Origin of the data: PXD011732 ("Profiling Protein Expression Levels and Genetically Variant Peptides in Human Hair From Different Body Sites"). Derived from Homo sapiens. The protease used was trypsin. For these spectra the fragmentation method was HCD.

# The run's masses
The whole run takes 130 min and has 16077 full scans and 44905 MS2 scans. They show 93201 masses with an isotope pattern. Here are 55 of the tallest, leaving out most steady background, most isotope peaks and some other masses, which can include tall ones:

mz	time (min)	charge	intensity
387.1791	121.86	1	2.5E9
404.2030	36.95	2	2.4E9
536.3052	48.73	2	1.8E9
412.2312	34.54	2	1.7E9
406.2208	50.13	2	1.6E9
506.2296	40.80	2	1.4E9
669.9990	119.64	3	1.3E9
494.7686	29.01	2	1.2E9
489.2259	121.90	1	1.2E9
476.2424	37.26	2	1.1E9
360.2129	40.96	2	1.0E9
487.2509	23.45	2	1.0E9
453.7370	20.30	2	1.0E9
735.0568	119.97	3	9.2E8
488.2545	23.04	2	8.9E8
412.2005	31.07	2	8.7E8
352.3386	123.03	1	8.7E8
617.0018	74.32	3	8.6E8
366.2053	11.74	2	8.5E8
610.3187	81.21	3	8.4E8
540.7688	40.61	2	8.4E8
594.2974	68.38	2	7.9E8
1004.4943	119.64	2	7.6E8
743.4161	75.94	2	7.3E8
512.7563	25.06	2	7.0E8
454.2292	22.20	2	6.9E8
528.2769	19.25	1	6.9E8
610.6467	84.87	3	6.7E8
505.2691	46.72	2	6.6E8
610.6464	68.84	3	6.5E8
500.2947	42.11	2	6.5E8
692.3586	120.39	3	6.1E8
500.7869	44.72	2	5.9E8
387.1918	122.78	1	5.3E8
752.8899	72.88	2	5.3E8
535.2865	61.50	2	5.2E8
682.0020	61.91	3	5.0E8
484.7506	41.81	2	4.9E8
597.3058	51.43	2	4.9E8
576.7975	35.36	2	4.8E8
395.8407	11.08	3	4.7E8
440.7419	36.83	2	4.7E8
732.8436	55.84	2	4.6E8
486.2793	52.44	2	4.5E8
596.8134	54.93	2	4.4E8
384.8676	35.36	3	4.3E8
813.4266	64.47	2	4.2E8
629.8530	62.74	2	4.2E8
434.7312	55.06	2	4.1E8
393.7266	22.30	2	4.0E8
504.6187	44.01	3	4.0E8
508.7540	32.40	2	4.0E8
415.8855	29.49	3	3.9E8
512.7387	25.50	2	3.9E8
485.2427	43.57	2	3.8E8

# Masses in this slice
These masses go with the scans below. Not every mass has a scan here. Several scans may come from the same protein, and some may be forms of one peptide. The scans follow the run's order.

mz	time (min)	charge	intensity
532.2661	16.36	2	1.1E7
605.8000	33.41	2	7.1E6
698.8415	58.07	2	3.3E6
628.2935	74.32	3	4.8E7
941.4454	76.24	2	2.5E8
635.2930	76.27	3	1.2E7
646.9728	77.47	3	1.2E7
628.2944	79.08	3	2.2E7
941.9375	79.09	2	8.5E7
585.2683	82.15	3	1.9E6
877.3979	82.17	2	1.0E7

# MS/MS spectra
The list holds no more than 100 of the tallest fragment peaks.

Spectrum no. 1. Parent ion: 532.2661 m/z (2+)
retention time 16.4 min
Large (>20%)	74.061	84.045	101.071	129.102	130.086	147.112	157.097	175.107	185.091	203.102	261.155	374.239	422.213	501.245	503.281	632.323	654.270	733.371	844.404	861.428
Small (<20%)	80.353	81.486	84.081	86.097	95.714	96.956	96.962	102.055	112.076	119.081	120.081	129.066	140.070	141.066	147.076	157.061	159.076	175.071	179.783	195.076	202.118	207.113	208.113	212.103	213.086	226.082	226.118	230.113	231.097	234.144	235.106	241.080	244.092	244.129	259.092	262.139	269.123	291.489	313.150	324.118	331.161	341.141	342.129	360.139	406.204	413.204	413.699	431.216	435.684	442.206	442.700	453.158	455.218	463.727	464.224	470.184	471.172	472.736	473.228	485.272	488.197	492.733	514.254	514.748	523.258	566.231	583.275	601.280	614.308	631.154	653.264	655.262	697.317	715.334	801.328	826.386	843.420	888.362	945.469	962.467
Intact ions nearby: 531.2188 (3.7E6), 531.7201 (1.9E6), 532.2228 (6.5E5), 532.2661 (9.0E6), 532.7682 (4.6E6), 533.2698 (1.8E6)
Ions assigned: 147.112 [y1]; 261.155 [y2]; 374.239 [y3]; 503.281 [y4]; 632.323 [y5]; 733.371 [y6]; 861.428 [y7]; 431.216 [y7(2+)]; 962.467 [y8]; 203.102 [b2]; 331.161 [b3]; 129.102 [y1-H2O]; 130.086 [y1-NH3]; 244.129 [y2-NH3]; 485.272 [y4-H2O]; 614.308 [y5-H2O]; 843.420 [y7-H2O]; 844.404 [y7-NH3]; 422.213 [y7-H2O(2+)]; 472.736 [y8-H2O(2+)]; 473.228 [y8-NH3(2+)]; 185.091 [b2-H2O]; 313.150 [b3-H2O]; 74.061 [a1]; 175.107 [a2]; 523.258 [p-H2O(2+)]; 202.118 [int TQ-CO]; 212.103 [int TQ-H2O]; 213.086 [int TE-H2O]; 230.113 [int TQ]; 231.097 [int TE]; 241.080 [int EE-H2O]; 259.092 [int EE]; 342.129 [int TEE-H2O]; 360.139 [int TEE]; 488.197 [int QTEE]; 84.045 [imm(E-H2O)]; 84.081 [imm(K-NH3)]; 86.097 [imm(L/I)]; 101.071 [imm(Q)]; 102.055 [imm(E)]
Potential peptides:
- TTQTEELNK (prob. 0.99)
Protein: Keratin, type I cuticular Ha1 (KRT31, Q15323) (or a close relative)

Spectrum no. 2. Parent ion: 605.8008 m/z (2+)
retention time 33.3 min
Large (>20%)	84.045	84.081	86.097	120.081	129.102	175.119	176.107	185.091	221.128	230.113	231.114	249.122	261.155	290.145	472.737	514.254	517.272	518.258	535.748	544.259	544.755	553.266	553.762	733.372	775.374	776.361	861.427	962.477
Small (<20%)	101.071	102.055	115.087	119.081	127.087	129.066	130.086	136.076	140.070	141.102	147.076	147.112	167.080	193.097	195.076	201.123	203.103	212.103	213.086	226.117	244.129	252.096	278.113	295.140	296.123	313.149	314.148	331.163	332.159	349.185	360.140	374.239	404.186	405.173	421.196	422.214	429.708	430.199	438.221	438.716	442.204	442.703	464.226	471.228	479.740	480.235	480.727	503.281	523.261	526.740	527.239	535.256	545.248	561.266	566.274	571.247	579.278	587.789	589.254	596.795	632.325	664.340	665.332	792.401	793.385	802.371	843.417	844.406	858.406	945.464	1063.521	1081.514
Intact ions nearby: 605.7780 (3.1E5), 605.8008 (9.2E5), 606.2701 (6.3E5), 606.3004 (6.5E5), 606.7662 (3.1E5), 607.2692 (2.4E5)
Against scan 1, this peptide measures about 147.07 Da heavier. The peaks in common include scan 1's y1, y2, y3, y4, y5, y6, y7 and y8.
Ions assigned: 147.112 [y1]; 261.155 [y2]; 374.239 [y3]; 503.281 [y4]; 632.325 [y5]; 733.372 [y6]; 861.427 [y7]; 962.477 [y8]; 1063.521 [y9]; 249.122 [b2]; 579.278 [b5]; 129.102 [y1-H2O]; 130.086 [y1-NH3]; 244.129 [y2-NH3]; 843.417 [y7-H2O]; 844.406 [y7-NH3]; 422.214 [y7-H2O(2+)]; 472.737 [y8-H2O(2+)]; 523.261 [y9-H2O(2+)]; 231.114 [b2-H2O]; 332.159 [b3-H2O]; 561.266 [b5-H2O]; 221.128 [a2]; 596.795 [p-H2O(2+)]; 313.149 [int TTQ-H2O]; 331.163 [int TTQ]; 360.140 [int TEE]; 84.045 [imm(E-H2O)]; 84.081 [imm(K-NH3)]; 86.097 [imm(L/I)]; 101.071 [imm(Q)]; 102.055 [imm(E)]; 120.081 [imm(F)]
Potential peptides:
- FTTQTEELNK (prob. 0.99)
Protein: Keratin, type I cuticular Ha1 (KRT31, Q15323) (or a close relative)

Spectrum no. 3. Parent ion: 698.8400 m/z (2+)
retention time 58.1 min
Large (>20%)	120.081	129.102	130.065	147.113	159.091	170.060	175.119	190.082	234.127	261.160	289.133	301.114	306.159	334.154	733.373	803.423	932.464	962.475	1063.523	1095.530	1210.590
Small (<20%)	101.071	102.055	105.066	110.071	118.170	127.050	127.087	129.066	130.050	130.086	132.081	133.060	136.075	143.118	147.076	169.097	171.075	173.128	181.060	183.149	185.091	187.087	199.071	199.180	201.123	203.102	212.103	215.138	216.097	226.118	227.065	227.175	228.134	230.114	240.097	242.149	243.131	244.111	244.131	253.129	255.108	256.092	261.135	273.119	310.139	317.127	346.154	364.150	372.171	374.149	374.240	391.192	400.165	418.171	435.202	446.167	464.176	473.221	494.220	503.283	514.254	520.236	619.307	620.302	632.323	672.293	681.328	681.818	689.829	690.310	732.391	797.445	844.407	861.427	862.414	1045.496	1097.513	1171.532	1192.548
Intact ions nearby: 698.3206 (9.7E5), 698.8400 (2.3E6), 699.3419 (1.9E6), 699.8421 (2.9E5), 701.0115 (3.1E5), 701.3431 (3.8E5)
Relative to scan 2, the neutral mass is about 186.08 Da heavier. Recurring here: scan 2's y1, y3, y4, y5, y6, y7, y8 and y9. Shifted by that mass: scan 2's b2 to 435.202 (b3 here).
Ions assigned: 147.113 [y1]; 374.240 [y3]; 503.283 [y4]; 632.323 [y5]; 733.373 [y6]; 861.427 [y7]; 962.475 [y8]; 1063.523 [y9]; 1210.590 [y10]; 334.154 [b2]; 435.202 [b3]; 129.102 [y1-H2O]; 130.086 [y1-NH3]; 244.131 [y2-NH3]; 844.407 [y7-NH3]; 306.159 [a2]; 689.829 [p-H2O(2+)]; 473.221 [int TEEL]; 101.071 [imm(Q)]; 102.055 [imm(E)]; 120.081 [imm(F)]; 159.091 [imm(W)]
Potential peptides:
- WFTTQTEELNK (prob. 0.99)
Protein: Keratin, type I cuticular Ha1 (KRT31, Q15323) (or a close relative)

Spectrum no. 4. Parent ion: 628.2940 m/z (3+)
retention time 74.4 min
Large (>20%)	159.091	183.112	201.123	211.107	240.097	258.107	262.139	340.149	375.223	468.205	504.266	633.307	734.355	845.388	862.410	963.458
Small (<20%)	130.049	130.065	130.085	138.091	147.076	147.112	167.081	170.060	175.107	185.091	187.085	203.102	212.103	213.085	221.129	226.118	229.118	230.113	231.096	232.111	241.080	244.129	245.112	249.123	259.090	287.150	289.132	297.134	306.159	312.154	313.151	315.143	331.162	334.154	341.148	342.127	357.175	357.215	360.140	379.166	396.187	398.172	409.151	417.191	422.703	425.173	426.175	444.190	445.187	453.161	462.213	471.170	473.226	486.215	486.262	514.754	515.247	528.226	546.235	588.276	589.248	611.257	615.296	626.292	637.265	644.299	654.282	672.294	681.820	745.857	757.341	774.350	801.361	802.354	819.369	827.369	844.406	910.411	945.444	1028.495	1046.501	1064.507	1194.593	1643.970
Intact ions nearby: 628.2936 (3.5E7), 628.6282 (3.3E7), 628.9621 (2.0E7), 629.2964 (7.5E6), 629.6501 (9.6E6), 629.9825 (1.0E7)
Ions assigned: 147.112 [y1]; 262.139 [y2]; 375.223 [y3]; 504.266 [y4]; 633.307 [y5]; 734.355 [y6]; 862.410 [y7]; 963.458 [y8]; 1064.507 [y9]; 229.118 [b2]; 486.215 [b4]; 672.294 [b5]; 819.369 [b6]; 130.085 [y1-NH3]; 244.129 [y2-H2O]; 245.112 [y2-NH3]; 357.215 [y3-H2O]; 615.296 [y5-H2O]; 844.406 [y7-H2O]; 845.388 [y7-NH3]; 422.703 [y7-H2O(2+)]; 945.444 [y8-H2O]; 473.226 [y8-H2O(2+)]; 1046.501 [y9-H2O]; 211.107 [b2-H2O]; 340.149 [b3-H2O]; 468.205 [b4-H2O]; 654.282 [b5-H2O]; 801.361 [b6-H2O]; 201.123 [a2]; 644.299 [a5]; 175.107 [int TT-CO]; 185.091 [int TT-H2O]; 203.102 [int TT]; 212.103 [int TQ-H2O]; 213.085 [int TE-H2O]; 221.129 [int FT-CO]; 230.113 [int TQ]; 231.096 [int TE]; 240.097 [int EQ-H2O]; 241.080 [int EE-H2O]; 249.123 [int FT]; 258.107 [int EQ]; 259.090 [int EE]; 287.150 [int QW-CO]; 306.159 [int WF-CO]; 313.151 [int TTQ-H2O]; 315.143 [int QW]; 331.162 [int TTQ]; 334.154 [int WF]; 342.127 [int TEE-H2O]; 357.175 [int VEQ]; 360.140 [int TEE]; 462.213 [int QWF]; 159.091 [imm(W)]
Potential peptides:
- EVEQWFTTQTEELN(deam)K (prob. 0.99)
Protein: Keratin, type I cuticular Ha1 (KRT31, Q15323) (or a close relative)

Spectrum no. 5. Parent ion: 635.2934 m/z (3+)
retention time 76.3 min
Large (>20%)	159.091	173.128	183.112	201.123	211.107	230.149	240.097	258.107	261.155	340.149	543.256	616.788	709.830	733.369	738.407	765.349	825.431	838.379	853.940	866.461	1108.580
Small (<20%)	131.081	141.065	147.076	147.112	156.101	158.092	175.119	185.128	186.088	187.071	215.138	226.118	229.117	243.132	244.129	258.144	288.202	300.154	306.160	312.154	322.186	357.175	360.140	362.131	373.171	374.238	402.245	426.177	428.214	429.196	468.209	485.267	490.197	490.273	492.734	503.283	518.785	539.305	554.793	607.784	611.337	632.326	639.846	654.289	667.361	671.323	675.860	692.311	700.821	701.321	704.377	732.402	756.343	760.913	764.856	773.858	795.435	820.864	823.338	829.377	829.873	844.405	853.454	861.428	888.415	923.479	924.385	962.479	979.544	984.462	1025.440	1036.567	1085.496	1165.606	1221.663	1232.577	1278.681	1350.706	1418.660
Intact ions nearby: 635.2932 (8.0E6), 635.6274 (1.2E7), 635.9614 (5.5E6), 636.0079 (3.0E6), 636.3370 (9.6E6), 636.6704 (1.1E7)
Ions assigned: none
Potential peptides: no confident match

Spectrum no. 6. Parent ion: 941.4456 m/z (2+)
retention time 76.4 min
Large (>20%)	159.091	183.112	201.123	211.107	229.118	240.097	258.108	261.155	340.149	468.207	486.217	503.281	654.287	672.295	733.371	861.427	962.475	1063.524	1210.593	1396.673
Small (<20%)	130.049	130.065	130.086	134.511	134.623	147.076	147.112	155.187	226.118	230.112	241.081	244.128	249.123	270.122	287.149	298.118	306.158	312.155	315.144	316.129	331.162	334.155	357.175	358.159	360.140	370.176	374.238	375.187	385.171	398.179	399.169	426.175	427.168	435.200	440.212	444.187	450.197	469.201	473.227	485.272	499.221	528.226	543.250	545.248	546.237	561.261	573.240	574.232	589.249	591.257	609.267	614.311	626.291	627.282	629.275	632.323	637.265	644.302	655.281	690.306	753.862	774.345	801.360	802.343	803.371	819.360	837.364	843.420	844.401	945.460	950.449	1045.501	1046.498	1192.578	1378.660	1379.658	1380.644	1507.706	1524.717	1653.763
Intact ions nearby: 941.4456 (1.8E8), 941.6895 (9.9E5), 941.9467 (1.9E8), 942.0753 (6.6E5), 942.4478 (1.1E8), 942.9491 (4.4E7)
Relative to scan 4, this peptide measures about 0.98 Da lighter. Recurring here: scan 4's b2, b4, b5, b6 and y1. Moved by the same mass: that scan's y2 to 261.155, y3 to 374.238, y4 to 503.281, y5 to 632.323, y6 to 733.371.
Ions assigned: 147.112 [y1]; 261.155 [y2]; 374.238 [y3]; 503.281 [y4]; 632.323 [y5]; 733.371 [y6]; 861.427 [y7]; 962.475 [y8]; 1063.524 [y9]; 1210.593 [y10]; 1396.673 [y11]; 1524.717 [y12]; 1653.763 [y13]; 229.118 [b2]; 358.159 [b3]; 486.217 [b4]; 672.295 [b5]; 819.360 [b6]; 130.086 [y1-NH3]; 244.128 [y2-NH3]; 485.272 [y4-H2O]; 614.311 [y5-H2O]; 843.420 [y7-H2O]; 844.401 [y7-NH3]; 473.227 [y8-NH3(2+)]; 1046.498 [y9-NH3]; 1192.578 [y10-H2O]; 1378.660 [y11-H2O]; 1507.706 [y12-NH3]; 753.862 [y12-H2O(2+)]; 211.107 [b2-H2O]; 340.149 [b3-H2O]; 468.207 [b4-H2O]; 654.287 [b5-H2O]; 801.360 [b6-H2O]; 802.343 [b6-NH3]; 201.123 [a2]; 644.302 [a5]; 230.112 [int TQ]; 240.097 [int EQ-H2O]; 249.123 [int FT]; 258.108 [int EQ]; 287.149 [int QW-CO]; 306.158 [int WF-CO]; 315.144 [int QW]; 331.162 [int TTQ]; 334.155 [int WF]; 357.175 [int VEQ]; 360.140 [int TEE]; 426.175 [int EQW-H2O]; 435.200 [int WFT]; 444.187 [int EQW]; 543.250 [int VEQW]; 591.257 [int EQWF]; 159.091 [imm(W)]; 1379.658 [y11-H2O+i]
Potential peptides:
- EVEQWFTTQTEELNK (prob. 0.99)
Protein: Keratin, type I cuticular Ha1 (KRT31, Q15323) (or a close relative)

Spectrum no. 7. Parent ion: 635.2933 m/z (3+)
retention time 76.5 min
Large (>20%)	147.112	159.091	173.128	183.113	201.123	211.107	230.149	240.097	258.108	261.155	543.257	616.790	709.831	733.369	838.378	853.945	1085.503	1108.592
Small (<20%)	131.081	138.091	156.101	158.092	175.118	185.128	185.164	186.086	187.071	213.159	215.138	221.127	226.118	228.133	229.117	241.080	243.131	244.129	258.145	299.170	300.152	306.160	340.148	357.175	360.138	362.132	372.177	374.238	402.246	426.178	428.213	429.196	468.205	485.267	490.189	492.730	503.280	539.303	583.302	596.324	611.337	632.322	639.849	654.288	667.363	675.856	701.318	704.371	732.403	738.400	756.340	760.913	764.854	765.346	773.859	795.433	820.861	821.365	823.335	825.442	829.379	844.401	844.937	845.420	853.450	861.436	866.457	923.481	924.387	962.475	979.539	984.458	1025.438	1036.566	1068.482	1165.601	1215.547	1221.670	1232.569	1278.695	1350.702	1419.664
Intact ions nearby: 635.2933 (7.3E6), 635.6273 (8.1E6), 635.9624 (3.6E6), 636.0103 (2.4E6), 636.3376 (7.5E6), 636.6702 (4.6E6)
Ions assigned: none
Potential peptides: no confident match

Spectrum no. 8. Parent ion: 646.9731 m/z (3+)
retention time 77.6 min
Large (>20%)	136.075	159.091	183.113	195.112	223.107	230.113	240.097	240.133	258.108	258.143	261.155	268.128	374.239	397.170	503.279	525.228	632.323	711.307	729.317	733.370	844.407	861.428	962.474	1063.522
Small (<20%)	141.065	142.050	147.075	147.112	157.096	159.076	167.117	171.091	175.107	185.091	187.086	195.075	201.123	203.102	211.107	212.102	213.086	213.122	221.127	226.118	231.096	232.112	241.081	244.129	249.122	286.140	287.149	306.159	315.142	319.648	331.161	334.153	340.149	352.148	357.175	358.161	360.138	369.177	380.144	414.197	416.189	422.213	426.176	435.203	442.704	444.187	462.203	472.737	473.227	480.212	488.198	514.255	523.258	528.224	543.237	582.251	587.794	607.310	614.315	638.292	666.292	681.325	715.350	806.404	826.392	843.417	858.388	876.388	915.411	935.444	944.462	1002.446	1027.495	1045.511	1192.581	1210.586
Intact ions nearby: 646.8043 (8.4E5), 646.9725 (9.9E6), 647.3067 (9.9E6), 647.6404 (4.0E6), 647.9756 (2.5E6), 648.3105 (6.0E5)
Ions assigned: 147.112 [y1]; 261.155 [y2]; 374.239 [y3]; 503.279 [y4]; 632.323 [y5]; 733.370 [y6]; 861.428 [y7]; 962.474 [y8]; 1063.522 [y9]; 1210.586 [y10]; 286.140 [b2]; 543.237 [b4]; 729.317 [b5]; 876.388 [b6]; 244.129 [y2-NH3]; 614.315 [y5-H2O]; 843.417 [y7-H2O]; 844.407 [y7-NH3]; 422.213 [y7-H2O(2+)]; 944.462 [y8-H2O]; 472.737 [y8-H2O(2+)]; 473.227 [y8-NH3(2+)]; 1045.511 [y9-H2O]; 523.258 [y9-H2O(2+)]; 1192.581 [y10-H2O]; 268.128 [b2-H2O]; 397.170 [b3-H2O]; 525.228 [b4-H2O]; 711.307 [b5-H2O]; 159.076 [a1]; 258.143 [a2]; 175.107 [int TT-CO]; 185.091 [int TT-H2O]; 203.102 [int TT]; 212.102 [int TQ-H2O]; 213.086 [int TE-H2O]; 221.127 [int FT-CO]; 230.113 [int TQ]; 231.096 [int TE]; 240.097 [int EQ-H2O]; 249.122 [int FT]; 258.108 [int EQ]; 287.149 [int QW-CO]; 306.159 [int WF-CO]; 315.142 [int QW]; 331.161 [int TTQ]; 334.153 [int WF]; 357.175 [int VEQ]; 360.138 [int TEE]; 426.176 [int EQW-H2O]; 435.203 [int WFT]; 444.187 [int EQW]; 488.198 [int QTEE]; 159.091 [imm(W)]
Potential peptides:
- E(cam)VEQWFTTQTEELNK (prob. 0.45)
- (cam)-EVEQWFTTQTEELNK (prob. 0.15)
Positional isomers that this scan does not fully resolve.
Protein: Keratin, type I cuticular Ha1 (KRT31, Q15323) (or a close relative), if the peptide is right

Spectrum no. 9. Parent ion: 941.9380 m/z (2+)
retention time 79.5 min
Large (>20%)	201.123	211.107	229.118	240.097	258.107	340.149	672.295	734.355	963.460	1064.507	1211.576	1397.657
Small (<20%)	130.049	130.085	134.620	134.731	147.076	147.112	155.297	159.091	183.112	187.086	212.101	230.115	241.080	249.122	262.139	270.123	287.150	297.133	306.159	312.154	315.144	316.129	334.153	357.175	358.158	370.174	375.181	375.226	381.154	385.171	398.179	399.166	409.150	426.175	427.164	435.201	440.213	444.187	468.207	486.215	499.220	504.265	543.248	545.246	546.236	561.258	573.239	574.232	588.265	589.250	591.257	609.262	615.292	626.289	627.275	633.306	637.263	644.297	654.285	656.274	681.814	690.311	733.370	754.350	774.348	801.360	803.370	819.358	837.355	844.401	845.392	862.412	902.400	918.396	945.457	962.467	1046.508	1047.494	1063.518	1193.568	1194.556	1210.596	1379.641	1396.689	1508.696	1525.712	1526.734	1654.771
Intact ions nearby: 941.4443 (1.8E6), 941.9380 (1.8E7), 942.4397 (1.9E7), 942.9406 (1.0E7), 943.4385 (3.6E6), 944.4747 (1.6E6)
The same neutral mass as scan 4, at another charge, but 5 min later. Recurring here: scan 4's y2, y3, y4, y5, y6, y7, y8 and y9.
Ions assigned: 147.112 [y1]; 262.139 [y2]; 375.226 [y3]; 504.265 [y4]; 633.306 [y5]; 734.355 [y6]; 862.412 [y7]; 963.460 [y8]; 1064.507 [y9]; 1211.576 [y10]; 1397.657 [y11]; 1525.712 [y12]; 229.118 [b2]; 358.158 [b3]; 486.215 [b4]; 672.295 [b5]; 819.358 [b6]; 130.085 [y1-NH3]; 615.292 [y5-H2O]; 844.401 [y7-H2O]; 845.392 [y7-NH3]; 945.457 [y8-H2O]; 1193.568 [y10-H2O]; 1194.556 [y10-NH3]; 1379.641 [y11-H2O]; 1508.696 [y12-NH3]; 754.350 [y12-H2O(2+)]; 211.107 [b2-H2O]; 340.149 [b3-H2O]; 468.207 [b4-H2O]; 654.285 [b5-H2O]; 801.360 [b6-H2O]; 902.400 [b7-H2O]; 201.123 [a2]; 644.297 [a5]; 212.101 [int TQ-H2O]; 230.115 [int TQ]; 240.097 [int EQ-H2O]; 249.122 [int FT]; 258.107 [int EQ]; 287.150 [int QW-CO]; 306.159 [int WF-CO]; 315.144 [int QW]; 334.153 [int WF]; 357.175 [int VEQ]; 426.175 [int EQW-H2O]; 435.201 [int WFT]; 444.187 [int EQW]; 591.257 [int EQWF]; 159.091 [imm(W)]
Potential peptides:
- EVEQWFTTQTEELN(deam)K (prob. 0.99)
Protein: Keratin, type I cuticular Ha1 (KRT31, Q15323) (or a close relative)

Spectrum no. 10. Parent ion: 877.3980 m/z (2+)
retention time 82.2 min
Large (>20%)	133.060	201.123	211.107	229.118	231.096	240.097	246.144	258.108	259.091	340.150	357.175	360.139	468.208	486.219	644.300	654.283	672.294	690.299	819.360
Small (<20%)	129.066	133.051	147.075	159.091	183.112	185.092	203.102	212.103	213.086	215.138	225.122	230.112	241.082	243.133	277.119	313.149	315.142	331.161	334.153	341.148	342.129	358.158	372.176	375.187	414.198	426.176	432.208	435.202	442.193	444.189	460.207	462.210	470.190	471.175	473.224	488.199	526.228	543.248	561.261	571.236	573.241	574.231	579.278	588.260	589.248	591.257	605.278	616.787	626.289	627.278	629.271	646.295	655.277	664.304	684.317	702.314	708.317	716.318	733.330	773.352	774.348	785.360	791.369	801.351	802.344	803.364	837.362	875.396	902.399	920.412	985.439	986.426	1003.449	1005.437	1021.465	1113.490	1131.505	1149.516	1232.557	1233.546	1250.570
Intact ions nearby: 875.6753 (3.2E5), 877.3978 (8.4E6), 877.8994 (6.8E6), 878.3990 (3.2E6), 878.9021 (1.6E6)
Compared with scan 6, this peptide measures about 128.10 Da lighter. Recurring here: scan 6's b2, b3, b4, b5 and b6. Moved by the same mass: scan 6's y2 to 133.060 (y1 here), y3 to 246.144 (y2 here), y4 to 375.187 (y3 here), y6 to 605.278 (y5 here), y7 to 733.330 (y6 here).
Ions assigned: 133.060 [y1]; 246.144 [y2]; 375.187 [y3]; 605.278 [y5]; 733.330 [y6]; 229.118 [b2]; 358.158 [b3]; 486.219 [b4]; 672.294 [b5]; 819.360 [b6]; 920.412 [b7]; 1021.465 [b8]; 1149.516 [b9]; 1250.570 [b10]; 357.175 [y3-H2O]; 588.260 [y5-NH3]; 716.318 [y6-NH3]; 211.107 [b2-H2O]; 340.150 [b3-H2O]; 468.208 [b4-H2O]; 654.283 [b5-H2O]; 655.277 [b5-NH3]; 801.351 [b6-H2O]; 802.344 [b6-NH3]; 902.399 [b7-H2O]; 1003.449 [b8-H2O]; 1131.505 [b9-H2O]; 1232.557 [b10-H2O]; 1233.546 [b10-NH3]; 201.123 [a2]; 644.300 [a5]; 791.369 [a6]; 185.092 [int TT-H2O]; 203.102 [int TT]; 212.103 [int TQ-H2O]; 213.086 [int TE-H2O]; 215.138 [int EL-CO]; 225.122 [int EL-H2O]; 230.112 [int TQ]; 231.096 [int TE]; 240.097 [int EQ-H2O]; 241.082 [int EE-H2O]; 243.133 [int EL]; 258.108 [int EQ]; 259.091 [int EE]; 313.149 [int TTQ-H2O]; 315.142 [int QW]; 331.161 [int TTQ]; 334.153 [int WF]; 342.129 [int TEE-H2O]; 360.139 [int TEE]; 372.176 [int EEL]; 426.176 [int EQW-H2O]; 432.208 [int TTQT]; 435.202 [int WFT]; 444.189 [int EQW]; 462.210 [int QWF]; 473.224 [int TEEL]; 488.199 [int QTEE]; 591.257 [int EQWF]; 159.091 [imm(W)]
Potential peptides:
- EVEQWFTTQTEELN (prob. 0.99)
Protein: Keratin, type I cuticular Ha1 (KRT31, Q15323) (or a close relative)

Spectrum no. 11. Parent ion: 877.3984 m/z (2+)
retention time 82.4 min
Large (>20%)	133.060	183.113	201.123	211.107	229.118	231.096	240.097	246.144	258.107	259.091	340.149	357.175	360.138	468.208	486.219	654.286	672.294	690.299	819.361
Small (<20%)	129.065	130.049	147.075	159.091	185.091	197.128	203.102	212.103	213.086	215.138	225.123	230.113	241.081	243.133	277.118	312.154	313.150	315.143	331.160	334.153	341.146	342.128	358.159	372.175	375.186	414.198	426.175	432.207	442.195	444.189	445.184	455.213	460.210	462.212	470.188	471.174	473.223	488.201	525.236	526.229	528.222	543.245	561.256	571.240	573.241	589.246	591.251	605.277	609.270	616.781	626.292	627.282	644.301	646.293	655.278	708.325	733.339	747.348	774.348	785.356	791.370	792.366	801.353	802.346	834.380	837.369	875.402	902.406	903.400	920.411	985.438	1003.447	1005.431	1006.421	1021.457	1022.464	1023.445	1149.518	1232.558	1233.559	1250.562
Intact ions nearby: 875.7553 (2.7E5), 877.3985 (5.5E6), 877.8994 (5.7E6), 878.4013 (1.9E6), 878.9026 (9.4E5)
The same precursor as scan 10 and at about the same time. Recurring here: that scan's b8, b9, b10, y1, y2, y3, y5 and y6.
Ions assigned: 133.060 [y1]; 246.144 [y2]; 375.186 [y3]; 605.277 [y5]; 733.339 [y6]; 834.380 [y7]; 229.118 [b2]; 358.159 [b3]; 486.219 [b4]; 672.294 [b5]; 819.361 [b6]; 920.411 [b7]; 1021.457 [b8]; 1149.518 [b9]; 1250.562 [b10]; 357.175 [y3-H2O]; 211.107 [b2-H2O]; 340.149 [b3-H2O]; 468.208 [b4-H2O]; 654.286 [b5-H2O]; 801.353 [b6-H2O]; 802.346 [b6-NH3]; 902.406 [b7-H2O]; 1003.447 [b8-H2O]; 1232.558 [b10-H2O]; 201.123 [a2]; 644.301 [a5]; 791.370 [a6]; 185.091 [int TT-H2O]; 203.102 [int TT]; 212.103 [int TQ-H2O]; 213.086 [int TE-H2O]; 215.138 [int EL-CO]; 225.123 [int EL-H2O]; 230.113 [int TQ]; 231.096 [int TE]; 240.097 [int EQ-H2O]; 241.081 [int EE-H2O]; 243.133 [int EL]; 258.107 [int EQ]; 259.091 [int EE]; 313.150 [int TTQ-H2O]; 315.143 [int QW]; 331.160 [int TTQ]; 334.153 [int WF]; 342.128 [int TEE-H2O]; 360.138 [int TEE]; 372.175 [int EEL]; 426.175 [int EQW-H2O]; 432.207 [int TTQT]; 444.189 [int EQW]; 462.212 [int QWF]; 473.223 [int TEEL]; 488.201 [int QTEE]; 591.251 [int EQWF]; 159.091 [imm(W)]; 1022.464 [b8+i]; 1233.559 [b10-H2O+i]
Potential peptides:
- EVEQWFTTQTEELN (prob. 0.99)
Protein: Keratin, type I cuticular Ha1 (KRT31, Q15323) (or a close relative)

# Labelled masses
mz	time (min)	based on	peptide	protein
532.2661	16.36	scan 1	TTQTEELNK	KRT31 (or a close relative)
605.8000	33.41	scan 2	FTTQTEELNK	KRT31 (or a close relative)
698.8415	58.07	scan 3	WFTTQTEELNK	KRT31 (or a close relative)
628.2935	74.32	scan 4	EVEQWFTTQTEELN(deam)K	KRT31 (or a close relative)
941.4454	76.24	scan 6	EVEQWFTTQTEELNK	KRT31 (or a close relative)
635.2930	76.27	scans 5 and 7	unassigned	-
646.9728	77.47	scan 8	E(cam)VEQWFTTQTEELNK (only a guess)	KRT31 (or a close relative), if the peptide is right
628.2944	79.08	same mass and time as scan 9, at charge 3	EVEQWFTTQTEELN(deam)K	KRT31 (or a close relative)
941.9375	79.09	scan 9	EVEQWFTTQTEELN(deam)K	KRT31 (or a close relative)
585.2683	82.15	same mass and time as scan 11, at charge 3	EVEQWFTTQTEELN	KRT31 (or a close relative)
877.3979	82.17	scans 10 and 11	EVEQWFTTQTEELN	KRT31 (or a close relative)

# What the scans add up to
- Scans 1, 2, 3, 4, 6, 9, 10 and 11: 5 peptides of Keratin, type I cuticular Ha1 (KRT31, Q15323). These scans cover residues 242-256 of its 416 residues. Scan 8 may belong here too.